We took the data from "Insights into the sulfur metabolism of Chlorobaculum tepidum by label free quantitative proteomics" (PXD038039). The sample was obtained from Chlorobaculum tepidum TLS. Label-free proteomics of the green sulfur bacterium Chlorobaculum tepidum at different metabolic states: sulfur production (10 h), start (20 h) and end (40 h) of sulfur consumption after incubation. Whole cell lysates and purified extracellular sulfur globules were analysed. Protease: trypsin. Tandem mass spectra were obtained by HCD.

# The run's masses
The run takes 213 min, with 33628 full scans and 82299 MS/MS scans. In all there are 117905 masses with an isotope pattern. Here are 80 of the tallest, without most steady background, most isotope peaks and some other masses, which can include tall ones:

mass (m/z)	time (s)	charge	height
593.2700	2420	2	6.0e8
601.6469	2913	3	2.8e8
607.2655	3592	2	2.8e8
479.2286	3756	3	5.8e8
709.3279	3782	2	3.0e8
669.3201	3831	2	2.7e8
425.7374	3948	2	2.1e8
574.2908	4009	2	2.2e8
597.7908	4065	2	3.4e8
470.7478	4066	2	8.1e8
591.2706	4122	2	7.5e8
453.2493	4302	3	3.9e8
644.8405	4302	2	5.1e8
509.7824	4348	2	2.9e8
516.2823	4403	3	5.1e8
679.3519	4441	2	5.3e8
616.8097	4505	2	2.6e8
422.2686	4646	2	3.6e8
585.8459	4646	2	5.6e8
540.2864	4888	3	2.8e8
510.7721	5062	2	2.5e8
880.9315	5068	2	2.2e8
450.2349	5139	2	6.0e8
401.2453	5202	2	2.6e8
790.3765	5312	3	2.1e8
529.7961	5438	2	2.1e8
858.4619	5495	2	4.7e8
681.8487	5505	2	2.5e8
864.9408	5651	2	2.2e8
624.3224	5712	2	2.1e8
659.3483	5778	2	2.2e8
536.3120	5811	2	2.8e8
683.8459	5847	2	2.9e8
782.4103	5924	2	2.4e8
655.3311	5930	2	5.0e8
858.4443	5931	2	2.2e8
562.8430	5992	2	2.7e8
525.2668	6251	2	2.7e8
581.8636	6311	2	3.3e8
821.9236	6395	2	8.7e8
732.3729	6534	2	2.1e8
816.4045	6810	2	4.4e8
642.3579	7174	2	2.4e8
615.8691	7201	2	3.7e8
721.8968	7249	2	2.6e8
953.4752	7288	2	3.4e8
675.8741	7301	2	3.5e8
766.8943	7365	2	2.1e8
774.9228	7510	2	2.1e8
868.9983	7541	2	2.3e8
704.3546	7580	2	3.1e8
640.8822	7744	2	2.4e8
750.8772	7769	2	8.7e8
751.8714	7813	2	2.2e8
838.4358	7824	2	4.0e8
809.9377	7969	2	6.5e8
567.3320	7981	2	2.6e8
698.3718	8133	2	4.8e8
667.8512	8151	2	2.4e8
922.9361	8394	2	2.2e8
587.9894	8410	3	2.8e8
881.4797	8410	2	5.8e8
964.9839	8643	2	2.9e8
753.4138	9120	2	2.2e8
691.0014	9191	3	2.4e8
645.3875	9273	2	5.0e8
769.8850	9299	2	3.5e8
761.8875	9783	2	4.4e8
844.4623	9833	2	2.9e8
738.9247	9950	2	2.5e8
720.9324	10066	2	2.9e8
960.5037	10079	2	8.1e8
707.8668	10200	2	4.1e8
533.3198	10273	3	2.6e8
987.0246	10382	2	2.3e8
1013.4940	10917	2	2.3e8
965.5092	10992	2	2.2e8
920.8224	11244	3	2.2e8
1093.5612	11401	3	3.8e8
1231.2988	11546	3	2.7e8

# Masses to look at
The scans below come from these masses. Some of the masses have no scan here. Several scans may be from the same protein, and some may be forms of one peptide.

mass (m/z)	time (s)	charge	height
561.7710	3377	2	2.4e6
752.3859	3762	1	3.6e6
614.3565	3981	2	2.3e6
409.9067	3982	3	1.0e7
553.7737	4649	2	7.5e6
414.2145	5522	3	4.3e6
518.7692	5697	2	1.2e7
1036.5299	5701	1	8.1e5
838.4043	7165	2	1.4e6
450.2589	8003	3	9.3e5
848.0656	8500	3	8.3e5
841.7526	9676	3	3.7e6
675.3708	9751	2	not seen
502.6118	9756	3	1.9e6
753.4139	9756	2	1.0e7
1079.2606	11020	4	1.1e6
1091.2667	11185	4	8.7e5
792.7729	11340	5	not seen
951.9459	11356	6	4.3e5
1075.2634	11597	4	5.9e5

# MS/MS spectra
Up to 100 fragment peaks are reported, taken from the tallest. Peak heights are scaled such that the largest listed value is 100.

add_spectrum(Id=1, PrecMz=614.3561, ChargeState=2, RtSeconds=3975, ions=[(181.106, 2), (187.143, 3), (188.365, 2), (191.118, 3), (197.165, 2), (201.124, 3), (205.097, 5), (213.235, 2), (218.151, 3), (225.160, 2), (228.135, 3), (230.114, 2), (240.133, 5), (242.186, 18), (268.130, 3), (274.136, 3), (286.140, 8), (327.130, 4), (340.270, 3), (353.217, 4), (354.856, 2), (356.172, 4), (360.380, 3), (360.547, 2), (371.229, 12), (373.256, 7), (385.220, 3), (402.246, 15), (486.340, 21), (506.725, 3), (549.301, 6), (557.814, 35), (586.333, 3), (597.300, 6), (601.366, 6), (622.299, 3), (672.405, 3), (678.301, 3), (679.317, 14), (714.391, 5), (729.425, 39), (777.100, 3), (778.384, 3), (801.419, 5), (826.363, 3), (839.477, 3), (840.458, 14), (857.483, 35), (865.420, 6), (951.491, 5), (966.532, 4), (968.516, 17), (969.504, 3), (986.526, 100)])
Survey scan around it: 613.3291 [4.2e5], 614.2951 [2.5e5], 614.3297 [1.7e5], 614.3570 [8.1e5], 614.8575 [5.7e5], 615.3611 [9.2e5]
Sequence: LKEQGADIVVR
Assignment confidence: 0.99
Source protein: Hydrolase, haloacid dehalogenase-like family (CT1315, Q8KCU5)
Annotation:
ion	m/z
b2-NH3	225.160
b2	242.186
b3-H2O	353.217
b3	371.229
y3	373.256
y4	486.340
y10-NH3^2	549.301
y10^2	557.814
y5	601.366
y6	672.405
y7	729.425
y8-H2O	839.477
y8-NH3	840.458
y8	857.483
y9-H2O	968.516
y9-NH3	969.504
y9	986.526

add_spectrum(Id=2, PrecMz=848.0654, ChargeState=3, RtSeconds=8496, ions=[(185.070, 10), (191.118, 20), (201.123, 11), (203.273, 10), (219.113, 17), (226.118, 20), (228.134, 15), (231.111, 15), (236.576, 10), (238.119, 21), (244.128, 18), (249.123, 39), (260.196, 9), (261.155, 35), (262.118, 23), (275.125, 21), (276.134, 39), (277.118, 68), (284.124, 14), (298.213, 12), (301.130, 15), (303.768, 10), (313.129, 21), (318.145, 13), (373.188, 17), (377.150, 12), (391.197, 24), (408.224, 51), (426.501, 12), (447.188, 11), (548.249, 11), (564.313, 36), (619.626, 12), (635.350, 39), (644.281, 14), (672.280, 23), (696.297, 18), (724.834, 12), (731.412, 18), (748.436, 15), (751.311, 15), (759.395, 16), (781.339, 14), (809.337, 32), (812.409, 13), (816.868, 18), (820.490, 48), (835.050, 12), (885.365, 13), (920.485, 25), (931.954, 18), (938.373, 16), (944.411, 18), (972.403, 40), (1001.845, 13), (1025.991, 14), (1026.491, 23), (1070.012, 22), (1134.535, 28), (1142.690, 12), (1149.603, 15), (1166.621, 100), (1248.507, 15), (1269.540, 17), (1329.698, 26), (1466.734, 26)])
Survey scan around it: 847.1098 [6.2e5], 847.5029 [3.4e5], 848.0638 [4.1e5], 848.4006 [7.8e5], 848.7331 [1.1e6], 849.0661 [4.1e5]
Sequence: GAFESGMTSAHHYPGTYLAGVFNK
Assignment confidence: 0.90
Source protein: Hydrolase, haloacid dehalogenase-like family (CT1315, Q8KCU5)
Annotation:
ion	m/z
internal AGV	228.134
y2-NH3	244.128
y2	261.155
b3	276.134
internal YPG	318.145
internal SGMT	377.150
y3-NH3	391.197
y3	408.224
y5	564.313
y6	635.350
y7-NH3	731.412
y7	748.436
y17^2	931.954
y19^2	1025.991
y19^2 isotope	1026.491
y11-NH3	1149.603
y11	1166.621
y13	1466.734

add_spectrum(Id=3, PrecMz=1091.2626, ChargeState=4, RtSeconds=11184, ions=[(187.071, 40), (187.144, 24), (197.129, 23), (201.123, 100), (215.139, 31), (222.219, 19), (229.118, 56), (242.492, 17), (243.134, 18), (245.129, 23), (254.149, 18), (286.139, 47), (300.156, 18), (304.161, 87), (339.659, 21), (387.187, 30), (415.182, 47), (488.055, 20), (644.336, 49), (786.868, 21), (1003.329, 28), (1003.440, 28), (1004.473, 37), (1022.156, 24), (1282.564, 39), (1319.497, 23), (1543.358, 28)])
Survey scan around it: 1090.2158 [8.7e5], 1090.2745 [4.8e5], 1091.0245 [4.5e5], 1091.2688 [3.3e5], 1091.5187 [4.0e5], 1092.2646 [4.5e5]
Sequence: DLGEITIEEIDKWFDTGLEHEGWNLHYDSWSPKDER isolated at M+2
Assignment confidence: 0.55
Lower-ranked matches: anything else (0.45)
Source protein: Hydrolase, haloacid dehalogenase-like family (CT1315, Q8KCU5), if the peptide is right
Annotation:
ion	m/z
internal GE	187.071
internal IT-CO	187.144
internal IT-H2O	197.129
a2	201.123
internal IT	215.139
b2	229.118
internal EI	243.134
b3	286.139
internal LGE	300.156
y2	304.161
a4	387.187
b4	415.182
y5	644.336
y8	1004.473
y10	1282.564

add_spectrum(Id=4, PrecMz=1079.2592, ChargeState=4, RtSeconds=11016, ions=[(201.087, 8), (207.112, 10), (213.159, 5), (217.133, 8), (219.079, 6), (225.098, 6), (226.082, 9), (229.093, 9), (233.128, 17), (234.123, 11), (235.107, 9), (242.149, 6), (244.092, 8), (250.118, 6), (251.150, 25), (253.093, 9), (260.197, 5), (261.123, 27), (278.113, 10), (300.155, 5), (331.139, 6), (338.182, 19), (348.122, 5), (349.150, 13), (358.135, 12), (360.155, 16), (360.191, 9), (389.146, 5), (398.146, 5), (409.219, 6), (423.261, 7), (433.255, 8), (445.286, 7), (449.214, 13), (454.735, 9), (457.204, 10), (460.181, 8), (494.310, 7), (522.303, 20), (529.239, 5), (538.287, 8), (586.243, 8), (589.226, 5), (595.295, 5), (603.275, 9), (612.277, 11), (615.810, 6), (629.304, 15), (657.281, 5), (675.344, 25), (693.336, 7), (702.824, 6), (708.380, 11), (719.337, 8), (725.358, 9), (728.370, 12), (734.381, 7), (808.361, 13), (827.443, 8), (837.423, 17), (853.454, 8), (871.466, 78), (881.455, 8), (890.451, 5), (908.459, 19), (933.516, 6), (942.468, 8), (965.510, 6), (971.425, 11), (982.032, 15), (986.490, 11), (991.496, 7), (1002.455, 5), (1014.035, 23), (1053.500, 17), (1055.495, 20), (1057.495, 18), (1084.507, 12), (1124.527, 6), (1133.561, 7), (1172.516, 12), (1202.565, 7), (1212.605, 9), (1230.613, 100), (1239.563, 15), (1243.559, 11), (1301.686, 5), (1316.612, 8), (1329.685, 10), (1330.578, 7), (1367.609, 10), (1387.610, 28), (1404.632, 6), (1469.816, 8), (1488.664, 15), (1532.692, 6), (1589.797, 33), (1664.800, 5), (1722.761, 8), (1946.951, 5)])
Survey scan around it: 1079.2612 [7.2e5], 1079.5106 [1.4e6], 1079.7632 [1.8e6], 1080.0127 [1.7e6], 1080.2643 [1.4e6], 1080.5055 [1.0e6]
Sequence: IHSLAWEAM(ox)FNSFLQNYAEVNNEPYVPFDPVHDYLK
Assignment confidence: 0.99
Source protein: Hydrolase, haloacid dehalogenase-like family (CT1315, Q8KCU5)
Annotation:
ion	m/z
internal EA	201.087
internal SF-CO	207.112
b4-H2O^2	217.133
internal AM(ox)	219.079
internal HS	225.098
internal NE-H2O	226.082
internal NN	229.093
internal PY-CO	233.128
internal SF	235.107
internal LQ	242.149
internal NE	244.092
internal NY-CO	250.118
b2	251.150
internal HD	253.093
y2	260.197
internal PY	261.123
internal NY	278.113
internal AEV	300.155
internal FNS-H2O	331.139
b3	338.182
internal EAM(ox)	348.122
internal FNS	349.150
internal NNE	358.135
internal PFD	360.155
internal PYV	360.191
internal HSLA	409.219
y3	423.261
b4-H2O	433.255
internal DPVH	449.214
b8^2	454.735
internal EVNN	457.204
a5	494.310
b5	522.303
internal HDYL	529.239
y4	538.287
internal PVHDY	612.277
y10^2	615.810
y5	675.344
internal PFDPVH	693.336
b6	708.380
internal PYVPFD	719.337
internal PVHDYL	725.358
b7	837.423
y7-H2O	853.454
y7	871.466
b8-H2O	890.451
b8	908.459
y8	986.490
b9-CH4SO	991.496
b9	1055.495
y9	1133.561
b10	1202.565
y10-H2O	1212.605
y10	1230.613
b11	1316.612
y11	1329.685
b13-H2O	1532.692
y13	1589.797
Apparently also in the isolation window: LRDVSYFGDADQFSFTGSADDDVVYQYR, 3+, precursor 1079.48. Ions: y4 629.304, y5 728.370, b6 734.381, y6 827.443, b7 881.455, y7 942.468, b9 1053.500, y8 1057.495, y9 1172.516, b11 1239.563, y10 1243.559, y12 1387.610, y13 1488.664, y15 1722.761

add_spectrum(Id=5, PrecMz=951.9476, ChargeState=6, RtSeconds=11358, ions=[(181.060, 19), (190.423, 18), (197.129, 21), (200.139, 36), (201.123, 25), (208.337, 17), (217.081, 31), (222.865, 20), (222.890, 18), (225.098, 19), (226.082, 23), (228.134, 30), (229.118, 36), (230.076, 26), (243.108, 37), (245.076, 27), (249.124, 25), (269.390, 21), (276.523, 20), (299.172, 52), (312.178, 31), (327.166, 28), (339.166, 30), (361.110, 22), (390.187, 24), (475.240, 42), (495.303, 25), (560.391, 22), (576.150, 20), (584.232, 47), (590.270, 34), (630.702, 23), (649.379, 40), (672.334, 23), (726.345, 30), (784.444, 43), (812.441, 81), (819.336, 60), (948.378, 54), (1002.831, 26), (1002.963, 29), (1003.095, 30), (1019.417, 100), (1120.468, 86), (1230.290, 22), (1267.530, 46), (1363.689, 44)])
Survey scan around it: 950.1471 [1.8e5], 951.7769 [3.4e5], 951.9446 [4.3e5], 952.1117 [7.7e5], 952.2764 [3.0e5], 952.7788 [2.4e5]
Sequence: no confident match

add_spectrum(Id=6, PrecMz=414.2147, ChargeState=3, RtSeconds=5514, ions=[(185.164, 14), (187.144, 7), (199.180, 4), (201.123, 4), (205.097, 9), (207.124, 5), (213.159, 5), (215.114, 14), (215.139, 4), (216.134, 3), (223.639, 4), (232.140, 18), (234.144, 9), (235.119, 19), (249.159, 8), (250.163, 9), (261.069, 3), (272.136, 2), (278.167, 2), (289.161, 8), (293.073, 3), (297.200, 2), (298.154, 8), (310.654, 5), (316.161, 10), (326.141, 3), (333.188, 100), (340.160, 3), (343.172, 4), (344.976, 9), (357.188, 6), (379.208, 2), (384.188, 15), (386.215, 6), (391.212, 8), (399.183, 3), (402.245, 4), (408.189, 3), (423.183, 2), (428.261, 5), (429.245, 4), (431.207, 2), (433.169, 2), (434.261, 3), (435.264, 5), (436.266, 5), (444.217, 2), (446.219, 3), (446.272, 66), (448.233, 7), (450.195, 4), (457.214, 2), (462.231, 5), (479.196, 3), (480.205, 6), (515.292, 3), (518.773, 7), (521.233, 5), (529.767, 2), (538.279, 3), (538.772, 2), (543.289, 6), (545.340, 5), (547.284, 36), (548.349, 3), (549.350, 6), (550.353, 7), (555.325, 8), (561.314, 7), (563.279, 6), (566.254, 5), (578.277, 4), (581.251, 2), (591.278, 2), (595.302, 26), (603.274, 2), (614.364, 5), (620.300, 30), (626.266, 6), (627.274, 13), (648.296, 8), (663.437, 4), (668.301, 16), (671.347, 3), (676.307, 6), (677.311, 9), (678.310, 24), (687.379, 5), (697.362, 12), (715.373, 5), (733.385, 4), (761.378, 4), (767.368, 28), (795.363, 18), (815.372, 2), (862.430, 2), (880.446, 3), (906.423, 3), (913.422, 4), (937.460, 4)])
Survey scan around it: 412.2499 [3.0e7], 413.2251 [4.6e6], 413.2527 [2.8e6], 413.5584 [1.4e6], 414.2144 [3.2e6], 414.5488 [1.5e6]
Sequence: unassigned

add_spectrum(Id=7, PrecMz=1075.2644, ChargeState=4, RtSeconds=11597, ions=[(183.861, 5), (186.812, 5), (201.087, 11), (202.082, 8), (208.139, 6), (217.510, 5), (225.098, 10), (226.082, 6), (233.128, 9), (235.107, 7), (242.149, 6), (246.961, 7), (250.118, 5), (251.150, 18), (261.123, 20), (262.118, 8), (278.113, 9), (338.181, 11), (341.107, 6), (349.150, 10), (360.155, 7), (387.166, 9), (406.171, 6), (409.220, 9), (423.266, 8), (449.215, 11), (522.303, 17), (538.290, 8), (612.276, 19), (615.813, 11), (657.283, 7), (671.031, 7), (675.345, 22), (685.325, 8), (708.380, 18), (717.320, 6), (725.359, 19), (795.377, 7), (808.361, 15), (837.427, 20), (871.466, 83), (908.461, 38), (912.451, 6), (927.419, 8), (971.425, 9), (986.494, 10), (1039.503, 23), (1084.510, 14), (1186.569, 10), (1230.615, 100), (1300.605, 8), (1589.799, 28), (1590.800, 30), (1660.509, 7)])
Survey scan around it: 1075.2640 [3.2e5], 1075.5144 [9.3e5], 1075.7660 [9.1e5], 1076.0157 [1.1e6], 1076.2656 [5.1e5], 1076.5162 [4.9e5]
Relative to scan 4, the neutral mass is about 15.98 Da lighter. Shared peaks include scan 4's b8, y4, y5, y7, y8, y10, y10^2 and y13. Shifted by that mass: scan 4's b9 to 1039.503, b10 to 1186.569, b11 to 1300.605.
Sequence: IHSLAWEAMFNSFLQNYAEVNNEPYVPFDPVHDYLK
Assignment confidence: 0.90
Source protein: Hydrolase, haloacid dehalogenase-like family (CT1315, Q8KCU5)
Annotation:
ion	m/z
internal EA	201.087
internal NS	202.082
internal HS	225.098
internal PY-CO	233.128
internal SF	235.107
internal LQ	242.149
internal NY-CO	250.118
b2	251.150
internal PY	261.123
internal FN	262.118
internal NY	278.113
b3	338.181
internal FNS	349.150
internal PFD	360.155
internal AWE	387.166
internal QNY	406.171
internal HSLA	409.220
internal DPVH	449.215
b5	522.303
y4	538.290
internal PVHDY	612.276
y10^2	615.813
y5	675.345
b12-H2O^2	685.325
b6	708.380
internal PVHDYL	725.359
b7	837.427
y7	871.466
b8	908.461
y8	986.494
b9	1039.503
b10	1186.569
y10	1230.615
b11	1300.605
y13	1589.799
y13 isotope	1590.800

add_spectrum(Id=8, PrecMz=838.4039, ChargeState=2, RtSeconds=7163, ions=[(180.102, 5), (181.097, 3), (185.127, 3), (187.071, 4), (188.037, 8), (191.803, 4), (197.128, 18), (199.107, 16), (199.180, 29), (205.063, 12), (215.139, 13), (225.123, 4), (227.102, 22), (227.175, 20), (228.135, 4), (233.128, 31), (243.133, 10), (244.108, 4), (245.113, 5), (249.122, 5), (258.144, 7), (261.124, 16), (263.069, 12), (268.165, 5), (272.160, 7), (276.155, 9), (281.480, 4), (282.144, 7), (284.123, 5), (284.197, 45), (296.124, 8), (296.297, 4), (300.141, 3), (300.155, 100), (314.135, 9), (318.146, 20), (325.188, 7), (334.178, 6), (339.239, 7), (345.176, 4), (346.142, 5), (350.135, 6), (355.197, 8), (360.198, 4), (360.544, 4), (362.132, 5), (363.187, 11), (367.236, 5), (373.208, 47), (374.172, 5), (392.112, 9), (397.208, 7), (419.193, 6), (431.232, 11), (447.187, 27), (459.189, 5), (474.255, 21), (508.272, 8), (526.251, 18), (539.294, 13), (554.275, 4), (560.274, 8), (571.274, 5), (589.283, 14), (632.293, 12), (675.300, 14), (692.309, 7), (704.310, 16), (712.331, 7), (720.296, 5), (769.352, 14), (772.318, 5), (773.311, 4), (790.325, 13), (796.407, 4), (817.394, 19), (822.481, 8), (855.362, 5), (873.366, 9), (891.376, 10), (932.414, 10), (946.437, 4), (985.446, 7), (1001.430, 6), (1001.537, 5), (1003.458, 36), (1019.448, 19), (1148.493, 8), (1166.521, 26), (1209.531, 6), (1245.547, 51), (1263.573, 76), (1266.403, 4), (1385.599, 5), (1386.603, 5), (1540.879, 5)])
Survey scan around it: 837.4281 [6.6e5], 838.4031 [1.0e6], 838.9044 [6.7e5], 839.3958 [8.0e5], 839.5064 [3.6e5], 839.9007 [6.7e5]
Sequence: GIEIPYGELDDTPEK
Assignment confidence: 0.99
Source protein: Hydrolase, haloacid dehalogenase-like family (CT1315, Q8KCU5)
Annotation:
ion	m/z
internal TP-H2O	181.097
internal GE	187.071
internal TP	199.107
internal IE-CO	215.139
internal IE-H2O	225.123
internal PE	227.102
internal PY-CO	233.128
internal IE	243.133
y2-H2O	258.144
internal PY	261.124
a3	272.160
y2	276.155
b3-H2O	282.144
internal DTP-H2O	296.124
b3	300.155
internal DTP	314.135
internal PYG	318.146
internal YGE	350.135
y3-H2O	355.197
y3	373.208
internal PYGE	447.187
y4	474.255
internal PYGEL	560.274
y5-H2O	571.274
y5	589.283
y11^2	632.293
internal PYGELD	675.300
y6	704.310
y7	817.394
y8	946.437
y9-H2O	985.446
y9	1003.458
y10	1166.521
y11	1263.573
Apparently also in the isolation window: LLGM(ox)PESYGWYSEK, 2+, precursor 838.39. Ions: b2 227.175, b3 284.197, y3 363.187, b4 431.232, y4 526.251, y5 712.331, y6 769.352, y7 932.414, y8 1019.448, y9 1148.493, y10 1245.547

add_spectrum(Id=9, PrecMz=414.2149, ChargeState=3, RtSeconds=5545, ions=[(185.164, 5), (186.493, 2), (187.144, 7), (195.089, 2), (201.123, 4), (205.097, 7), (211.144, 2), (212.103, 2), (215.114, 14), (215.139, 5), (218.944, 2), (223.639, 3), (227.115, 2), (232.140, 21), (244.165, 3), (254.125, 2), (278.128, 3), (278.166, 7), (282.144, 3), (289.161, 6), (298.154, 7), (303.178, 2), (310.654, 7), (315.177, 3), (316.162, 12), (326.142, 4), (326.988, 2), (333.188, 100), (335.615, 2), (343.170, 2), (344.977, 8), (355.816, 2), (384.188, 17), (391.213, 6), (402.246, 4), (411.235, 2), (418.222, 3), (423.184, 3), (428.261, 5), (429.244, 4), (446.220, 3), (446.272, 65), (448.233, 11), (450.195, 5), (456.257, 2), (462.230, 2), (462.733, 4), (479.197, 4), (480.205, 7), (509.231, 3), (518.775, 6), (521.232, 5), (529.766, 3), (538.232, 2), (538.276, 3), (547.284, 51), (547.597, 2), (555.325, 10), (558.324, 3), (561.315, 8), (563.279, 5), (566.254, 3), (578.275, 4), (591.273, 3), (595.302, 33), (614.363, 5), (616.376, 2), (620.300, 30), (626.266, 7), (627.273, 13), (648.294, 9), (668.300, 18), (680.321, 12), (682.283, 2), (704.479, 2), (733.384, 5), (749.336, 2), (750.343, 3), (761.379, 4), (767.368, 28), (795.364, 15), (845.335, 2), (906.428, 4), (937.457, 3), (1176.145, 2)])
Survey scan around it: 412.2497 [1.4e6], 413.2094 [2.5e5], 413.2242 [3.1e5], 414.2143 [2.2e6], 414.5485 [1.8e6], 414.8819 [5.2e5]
Sequence: no confident match

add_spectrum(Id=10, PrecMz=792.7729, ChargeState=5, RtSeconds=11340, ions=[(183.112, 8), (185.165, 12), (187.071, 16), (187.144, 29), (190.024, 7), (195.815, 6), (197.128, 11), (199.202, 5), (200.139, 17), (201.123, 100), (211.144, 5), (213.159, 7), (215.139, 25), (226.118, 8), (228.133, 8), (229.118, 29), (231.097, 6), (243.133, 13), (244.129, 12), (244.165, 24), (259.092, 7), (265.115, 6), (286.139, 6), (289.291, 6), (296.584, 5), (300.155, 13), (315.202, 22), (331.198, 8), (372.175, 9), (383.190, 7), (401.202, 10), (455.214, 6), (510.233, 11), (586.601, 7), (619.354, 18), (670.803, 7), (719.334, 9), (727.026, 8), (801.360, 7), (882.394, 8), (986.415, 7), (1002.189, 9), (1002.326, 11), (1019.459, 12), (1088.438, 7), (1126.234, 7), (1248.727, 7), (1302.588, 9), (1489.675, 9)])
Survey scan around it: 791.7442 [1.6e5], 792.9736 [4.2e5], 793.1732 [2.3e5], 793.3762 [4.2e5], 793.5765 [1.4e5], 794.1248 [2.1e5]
Sequence: DLGEITIEEIDKWFDTGLEHEGWNLHYDSWSPK
Assignment confidence: 0.90
Source protein: Hydrolase, haloacid dehalogenase-like family (CT1315, Q8KCU5)
Annotation:
ion	m/z
a2	201.123
b2	229.118
y2	244.165
b3	286.139
internal LGE	300.155
y3	331.198
internal IEE	372.175
internal GEIT	401.202
y8^2	510.233
y6	719.334
y13-NH3^2	801.360
y7	882.394
y8	1019.459
y21^2	1302.588
y12	1489.675

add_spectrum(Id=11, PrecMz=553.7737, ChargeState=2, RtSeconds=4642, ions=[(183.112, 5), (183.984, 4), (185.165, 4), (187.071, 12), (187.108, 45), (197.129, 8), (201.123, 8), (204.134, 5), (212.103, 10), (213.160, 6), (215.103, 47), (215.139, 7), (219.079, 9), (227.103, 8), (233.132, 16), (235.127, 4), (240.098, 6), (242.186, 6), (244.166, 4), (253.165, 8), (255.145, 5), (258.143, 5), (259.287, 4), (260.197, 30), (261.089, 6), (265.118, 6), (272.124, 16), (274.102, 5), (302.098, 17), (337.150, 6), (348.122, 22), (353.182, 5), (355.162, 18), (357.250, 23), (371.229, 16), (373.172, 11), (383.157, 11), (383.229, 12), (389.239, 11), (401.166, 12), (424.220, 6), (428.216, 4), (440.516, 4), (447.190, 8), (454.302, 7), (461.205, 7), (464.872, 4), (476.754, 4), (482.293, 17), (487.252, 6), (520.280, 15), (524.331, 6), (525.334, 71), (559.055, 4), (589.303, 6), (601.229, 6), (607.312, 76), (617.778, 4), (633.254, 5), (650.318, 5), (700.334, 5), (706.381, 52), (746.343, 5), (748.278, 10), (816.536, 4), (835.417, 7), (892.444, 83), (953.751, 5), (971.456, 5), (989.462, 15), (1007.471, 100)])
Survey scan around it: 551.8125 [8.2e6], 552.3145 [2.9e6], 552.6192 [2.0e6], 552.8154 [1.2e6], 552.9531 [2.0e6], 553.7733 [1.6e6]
Sequence: VDGEVSMELK
Assignment confidence: 0.99
Source protein: Hydrolase, haloacid dehalogenase-like family (CT1315, Q8KCU5)
Annotation:
ion	m/z
internal GE	187.071
a2	187.108
b2	215.103
internal SM	219.079
y2-H2O	242.186
y2	260.197
internal ME	261.089
b3	272.124
internal DGE	302.098
internal SME	348.122
y3-H2O	371.229
a4	373.172
b4-H2O	383.157
y3	389.239
b4	401.166
internal EVSM	447.190
internal SMEL	461.205
y4	520.280
y5-H2O	589.303
y5	607.312
y6	706.381
y7	835.417
y8	892.444
y9-H2O	989.462
y9	1007.471

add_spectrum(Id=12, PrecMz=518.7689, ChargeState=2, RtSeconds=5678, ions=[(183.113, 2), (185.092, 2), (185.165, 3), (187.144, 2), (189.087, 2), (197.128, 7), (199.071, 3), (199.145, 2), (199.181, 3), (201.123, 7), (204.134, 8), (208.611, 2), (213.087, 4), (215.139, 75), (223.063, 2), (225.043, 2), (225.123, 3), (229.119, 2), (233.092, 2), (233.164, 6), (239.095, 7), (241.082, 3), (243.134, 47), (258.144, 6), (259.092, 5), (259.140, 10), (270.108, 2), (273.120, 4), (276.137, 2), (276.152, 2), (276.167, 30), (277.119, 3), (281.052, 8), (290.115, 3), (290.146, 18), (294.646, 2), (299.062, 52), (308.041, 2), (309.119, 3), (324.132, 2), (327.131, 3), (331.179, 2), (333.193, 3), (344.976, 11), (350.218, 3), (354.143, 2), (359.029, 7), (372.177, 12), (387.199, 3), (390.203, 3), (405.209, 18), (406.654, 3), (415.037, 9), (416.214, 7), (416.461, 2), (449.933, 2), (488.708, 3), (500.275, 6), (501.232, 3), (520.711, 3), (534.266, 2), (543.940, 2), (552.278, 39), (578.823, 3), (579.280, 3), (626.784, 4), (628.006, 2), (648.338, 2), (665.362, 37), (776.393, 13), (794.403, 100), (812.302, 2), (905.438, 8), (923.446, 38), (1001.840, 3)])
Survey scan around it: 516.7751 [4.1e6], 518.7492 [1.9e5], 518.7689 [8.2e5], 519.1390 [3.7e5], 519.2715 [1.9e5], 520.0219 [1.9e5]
Sequence: LEELFETR
Assignment confidence: 0.99
Source protein: Hydrolase, haloacid dehalogenase-like family (CT1315, Q8KCU5)
Annotation:
ion	m/z
a2	215.139
b2-H2O	225.123
internal EE-H2O	241.082
b2	243.134
internal EE	259.092
y2-NH3	259.140
y2	276.167
internal FE	277.119
b3	372.177
y3-H2O	387.199
internal ELF	390.203
y3	405.209
y4-H2O	534.266
y4	552.278
y5-NH3	648.338
y5	665.362
y6-H2O	776.393
y6	794.403
y7-H2O	905.438
y7	923.446

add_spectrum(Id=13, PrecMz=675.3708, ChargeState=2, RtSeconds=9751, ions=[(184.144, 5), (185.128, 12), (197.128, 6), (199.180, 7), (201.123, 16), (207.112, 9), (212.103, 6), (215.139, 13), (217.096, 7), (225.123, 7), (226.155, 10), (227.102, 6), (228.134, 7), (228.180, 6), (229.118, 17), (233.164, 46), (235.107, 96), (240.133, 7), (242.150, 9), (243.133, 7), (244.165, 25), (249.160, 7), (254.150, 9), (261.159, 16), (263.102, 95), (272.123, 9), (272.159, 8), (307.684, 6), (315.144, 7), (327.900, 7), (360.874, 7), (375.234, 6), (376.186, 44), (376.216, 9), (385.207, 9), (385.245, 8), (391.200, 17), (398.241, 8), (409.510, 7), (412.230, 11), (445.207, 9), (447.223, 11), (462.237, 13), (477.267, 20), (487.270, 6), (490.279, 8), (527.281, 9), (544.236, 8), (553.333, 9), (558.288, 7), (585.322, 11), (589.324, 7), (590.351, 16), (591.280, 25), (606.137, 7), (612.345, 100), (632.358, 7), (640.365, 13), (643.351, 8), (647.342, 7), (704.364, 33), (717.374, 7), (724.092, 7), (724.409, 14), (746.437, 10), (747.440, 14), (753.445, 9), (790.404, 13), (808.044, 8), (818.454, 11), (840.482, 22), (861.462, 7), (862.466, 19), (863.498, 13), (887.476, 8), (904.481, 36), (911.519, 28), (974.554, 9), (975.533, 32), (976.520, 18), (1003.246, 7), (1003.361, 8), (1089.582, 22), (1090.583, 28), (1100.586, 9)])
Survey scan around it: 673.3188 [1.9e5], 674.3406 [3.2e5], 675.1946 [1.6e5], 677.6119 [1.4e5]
Sequence: IFDLDGVITGTAK
Assignment confidence: 0.99
Source protein: Hydrolase, haloacid dehalogenase-like family (CT1315, Q8KCU5)
Annotation:
ion	m/z
y2-NH3	201.123
a2	233.164
b2	261.159
b3	376.186
y4	376.216
y5	477.267
y6	590.351
y8	746.437
y9	861.462
y10	974.554
y11	1089.582
y11 isotope	1090.583

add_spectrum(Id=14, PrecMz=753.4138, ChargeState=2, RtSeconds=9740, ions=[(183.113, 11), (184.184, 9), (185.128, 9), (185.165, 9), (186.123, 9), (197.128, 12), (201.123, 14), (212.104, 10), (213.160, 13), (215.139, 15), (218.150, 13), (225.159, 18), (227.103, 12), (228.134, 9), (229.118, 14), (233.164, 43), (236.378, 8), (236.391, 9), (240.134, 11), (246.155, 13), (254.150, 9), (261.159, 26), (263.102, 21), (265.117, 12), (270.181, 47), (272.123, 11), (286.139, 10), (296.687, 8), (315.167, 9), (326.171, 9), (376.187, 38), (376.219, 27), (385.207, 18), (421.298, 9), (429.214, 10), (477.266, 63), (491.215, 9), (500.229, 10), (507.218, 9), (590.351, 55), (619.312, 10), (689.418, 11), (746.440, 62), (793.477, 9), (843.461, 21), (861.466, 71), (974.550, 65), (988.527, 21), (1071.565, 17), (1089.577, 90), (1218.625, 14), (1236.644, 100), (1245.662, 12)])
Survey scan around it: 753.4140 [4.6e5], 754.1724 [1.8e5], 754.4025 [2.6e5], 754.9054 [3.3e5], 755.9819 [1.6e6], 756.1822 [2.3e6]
Relative to scan 13, the neutral mass is about 156.09 Da heavier. Recurring here: that scan's y4, y5, y6, y8, y9, y10 and y11.
Sequence: GVIFDLDGVITGTAK
Assignment confidence: 0.99
Source protein: Hydrolase, haloacid dehalogenase-like family (CT1315, Q8KCU5)
Annotation:
ion	m/z
internal VI-CO	185.165
internal IT-H2O	197.128
y2-NH3	201.123
internal VI	213.160
internal IT	215.139
y2	218.150
internal DL	229.118
internal IF-CO	233.164
internal IF	261.159
internal FD	263.102
b3	270.181
internal DGV	272.123
internal LDG	286.139
internal IFD	376.187
y4	376.219
internal LDGV	385.207
y5	477.266
internal FDLD	491.215
y6	590.351
y7	689.418
y8	746.440
y9-H2O	843.461
y9	861.466
y10	974.550
y11-H2O	1071.565
y11	1089.577
y12-H2O	1218.625
y12	1236.644

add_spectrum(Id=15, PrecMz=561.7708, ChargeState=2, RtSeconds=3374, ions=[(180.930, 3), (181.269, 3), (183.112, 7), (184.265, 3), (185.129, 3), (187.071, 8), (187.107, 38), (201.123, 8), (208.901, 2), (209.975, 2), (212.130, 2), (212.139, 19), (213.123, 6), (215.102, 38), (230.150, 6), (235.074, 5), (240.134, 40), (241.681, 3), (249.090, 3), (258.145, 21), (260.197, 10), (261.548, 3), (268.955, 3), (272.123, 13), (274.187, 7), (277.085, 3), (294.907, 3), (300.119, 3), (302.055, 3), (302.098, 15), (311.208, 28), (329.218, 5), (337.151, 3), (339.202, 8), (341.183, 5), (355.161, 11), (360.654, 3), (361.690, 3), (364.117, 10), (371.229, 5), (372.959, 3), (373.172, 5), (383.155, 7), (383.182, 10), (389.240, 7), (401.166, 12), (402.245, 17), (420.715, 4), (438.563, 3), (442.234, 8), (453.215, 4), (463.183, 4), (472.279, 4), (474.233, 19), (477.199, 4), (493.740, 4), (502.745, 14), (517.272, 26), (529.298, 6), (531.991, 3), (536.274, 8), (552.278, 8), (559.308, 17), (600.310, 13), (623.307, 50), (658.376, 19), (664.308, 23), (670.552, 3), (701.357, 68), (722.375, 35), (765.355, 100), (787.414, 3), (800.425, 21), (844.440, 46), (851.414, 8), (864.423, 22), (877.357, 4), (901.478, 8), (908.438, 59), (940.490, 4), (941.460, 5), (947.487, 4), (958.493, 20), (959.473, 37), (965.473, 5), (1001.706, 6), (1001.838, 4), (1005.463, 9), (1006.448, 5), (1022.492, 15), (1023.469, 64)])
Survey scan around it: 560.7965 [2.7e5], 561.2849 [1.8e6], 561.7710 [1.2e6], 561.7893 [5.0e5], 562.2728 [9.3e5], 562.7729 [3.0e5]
Compared with scan 11, this peptide measures about 15.99 Da heavier. The peaks in common include scan 11's b2, b3, b4, y2 and y3. Shifted by that mass: that scan's y4 to 536.274, y5 to 623.307, y6 to 722.375, y7 to 851.414, y8 to 908.438.
Sequence: VDGEVSM(ox)ELK
Assignment confidence: 0.99
Source protein: Hydrolase, haloacid dehalogenase-like family (CT1315, Q8KCU5)
Annotation:
ion	m/z
a2	187.107
b2	215.102
y2	260.197
b3	272.123
internal DGE	302.098
y6^2	361.690
internal SM(ox)E	364.117
y3-H2O	371.229
a4	373.172
b4-H2O	383.155
y3	389.240
b4	401.166
internal EVSM(ox)	463.183
y4-CH4SO	472.279
internal SM(ox)EL	477.199
y4	536.274
y5-CH4SO	559.308
y5	623.307
y6-CH4SO	658.376
y6	722.375
y7-CH4SO	787.414
y8-CH4SO	844.440
y7	851.414
y8	908.438
y9-CH4SO	959.473
y9-H2O	1005.463
y9-NH3	1006.448
y9	1023.469
Apparently also in the isolation window: VGTVTM(ox)DQVR, 2+, precursor 561.28. Ions: b3 258.145, y2 274.187, y3 402.245, y4 517.272, y5 664.308, y6 765.355, y7 864.423, y8 965.473, y9 1022.492

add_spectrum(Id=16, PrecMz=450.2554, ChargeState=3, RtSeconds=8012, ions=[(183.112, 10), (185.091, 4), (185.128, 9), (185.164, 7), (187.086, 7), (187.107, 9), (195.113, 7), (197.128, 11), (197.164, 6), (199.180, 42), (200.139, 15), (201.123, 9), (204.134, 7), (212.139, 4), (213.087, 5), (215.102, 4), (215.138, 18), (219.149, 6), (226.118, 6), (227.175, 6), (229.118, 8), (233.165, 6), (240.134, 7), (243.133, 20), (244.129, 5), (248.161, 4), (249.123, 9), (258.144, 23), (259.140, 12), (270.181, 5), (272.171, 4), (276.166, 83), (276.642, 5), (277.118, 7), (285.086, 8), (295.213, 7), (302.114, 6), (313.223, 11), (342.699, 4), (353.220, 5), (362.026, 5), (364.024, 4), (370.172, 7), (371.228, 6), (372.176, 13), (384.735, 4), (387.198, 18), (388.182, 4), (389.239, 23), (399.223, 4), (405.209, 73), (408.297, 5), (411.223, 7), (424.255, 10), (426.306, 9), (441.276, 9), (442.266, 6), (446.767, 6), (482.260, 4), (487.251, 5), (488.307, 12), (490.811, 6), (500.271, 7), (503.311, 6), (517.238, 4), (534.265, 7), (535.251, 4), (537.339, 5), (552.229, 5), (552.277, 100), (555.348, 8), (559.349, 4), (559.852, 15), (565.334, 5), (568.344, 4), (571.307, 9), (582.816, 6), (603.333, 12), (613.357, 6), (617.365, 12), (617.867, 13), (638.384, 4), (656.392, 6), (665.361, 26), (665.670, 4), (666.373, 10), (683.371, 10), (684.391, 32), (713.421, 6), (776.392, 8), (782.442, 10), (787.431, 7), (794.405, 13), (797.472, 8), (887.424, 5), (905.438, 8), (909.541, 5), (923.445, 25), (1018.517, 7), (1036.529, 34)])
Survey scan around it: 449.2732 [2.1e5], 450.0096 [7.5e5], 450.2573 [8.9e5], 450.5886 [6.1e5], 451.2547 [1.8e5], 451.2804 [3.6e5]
Compared with scan 12, the neutral mass is about 312.22 Da heavier. Recurring here: that scan's y2, y3, y4, y5, y6 and y7. Shifted by that mass: scan 12's b2 to 555.348 (b5 here), b3 to 684.391 (b6 here).
Sequence: LAKLEELFETR
Assignment confidence: 0.99
Source protein: Hydrolase, haloacid dehalogenase-like family (CT1315, Q8KCU5)
Annotation:
ion	m/z
b2	185.128
internal AK	200.139
internal LE-CO	215.138
internal LE	243.133
internal FE-CO	249.123
y2-NH3	259.140
y2	276.166
y4^2	276.642
internal FE	277.118
b3-H2O	295.213
b3	313.223
b6^2	342.699
internal KLE-H2O	353.220
internal KLE	371.228
internal LEE	372.176
y3-H2O	387.198
y3-NH3	388.182
y3	405.209
b4-H2O	408.297
b4	426.306
internal AKLE	442.266
internal KLEE	500.271
y4-H2O	534.265
y4-NH3	535.251
b5-H2O	537.339
y4	552.277
b5	555.348
y9^2	582.816
y5	665.361
b6	684.391
y6-H2O	776.392
y6	794.405
b7	797.472
y7-H2O	905.438
y7	923.445
y8-H2O	1018.517
y8	1036.529

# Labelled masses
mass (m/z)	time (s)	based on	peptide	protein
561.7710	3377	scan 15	VDGEVSM(ox)ELK	Hydrolase, haloacid dehalogenase-like family (Q8KCU5)
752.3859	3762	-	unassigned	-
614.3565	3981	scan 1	LKEQGADIVVR	Hydrolase, haloacid dehalogenase-like family (Q8KCU5)
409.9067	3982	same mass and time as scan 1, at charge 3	LKEQGADIVVR	Hydrolase, haloacid dehalogenase-like family (Q8KCU5)
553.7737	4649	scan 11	VDGEVSMELK	Hydrolase, haloacid dehalogenase-like family (Q8KCU5)
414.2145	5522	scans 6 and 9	unassigned	-
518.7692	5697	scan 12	LEELFETR	Hydrolase, haloacid dehalogenase-like family (Q8KCU5)
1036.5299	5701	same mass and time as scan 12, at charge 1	LEELFETR	Hydrolase, haloacid dehalogenase-like family (Q8KCU5)
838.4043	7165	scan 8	GIEIPYGELDDTPEK	Hydrolase, haloacid dehalogenase-like family (Q8KCU5)
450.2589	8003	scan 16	LAKLEELFETR	Hydrolase, haloacid dehalogenase-like family (Q8KCU5)
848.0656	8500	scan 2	GAFESGMTSAHHYPGTYLAGVFNK	Hydrolase, haloacid dehalogenase-like family (Q8KCU5)
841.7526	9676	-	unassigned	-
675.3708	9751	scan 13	IFDLDGVITGTAK	Hydrolase, haloacid dehalogenase-like family (Q8KCU5)
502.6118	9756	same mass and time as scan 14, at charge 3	GVIFDLDGVITGTAK	Hydrolase, haloacid dehalogenase-like family (Q8KCU5)
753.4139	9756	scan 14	GVIFDLDGVITGTAK	Hydrolase, haloacid dehalogenase-like family (Q8KCU5)
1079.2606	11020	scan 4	IHSLAWEAM(ox)FNSFLQNYAEVNNEPYVPFDPVHDYLK	Hydrolase, haloacid dehalogenase-like family (Q8KCU5)
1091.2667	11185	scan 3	DLGEITIEEIDKWFDTGLEHEGWNLHYDSWSPKDER isolated at M+2 (uncertain)	Hydrolase, haloacid dehalogenase-like family (Q8KCU5), if the peptide is right
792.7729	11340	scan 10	DLGEITIEEIDKWFDTGLEHEGWNLHYDSWSPK	Hydrolase, haloacid dehalogenase-like family (Q8KCU5)
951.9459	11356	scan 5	unassigned	-
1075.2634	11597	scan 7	IHSLAWEAMFNSFLQNYAEVNNEPYVPFDPVHDYLK	Hydrolase, haloacid dehalogenase-like family (Q8KCU5)

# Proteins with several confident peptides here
- Scans 1, 2, 4, 7, 8, 10, 11, 12, 13, 14, 15 and 16: 10 peptides of Hydrolase, haloacid dehalogenase-like family (CT1315, Q8KCU5). These scans cover residues 7-57, 76-90, 148-168, 225-268 and 288-311 of its 1057 residues. Scan 3 may belong here too.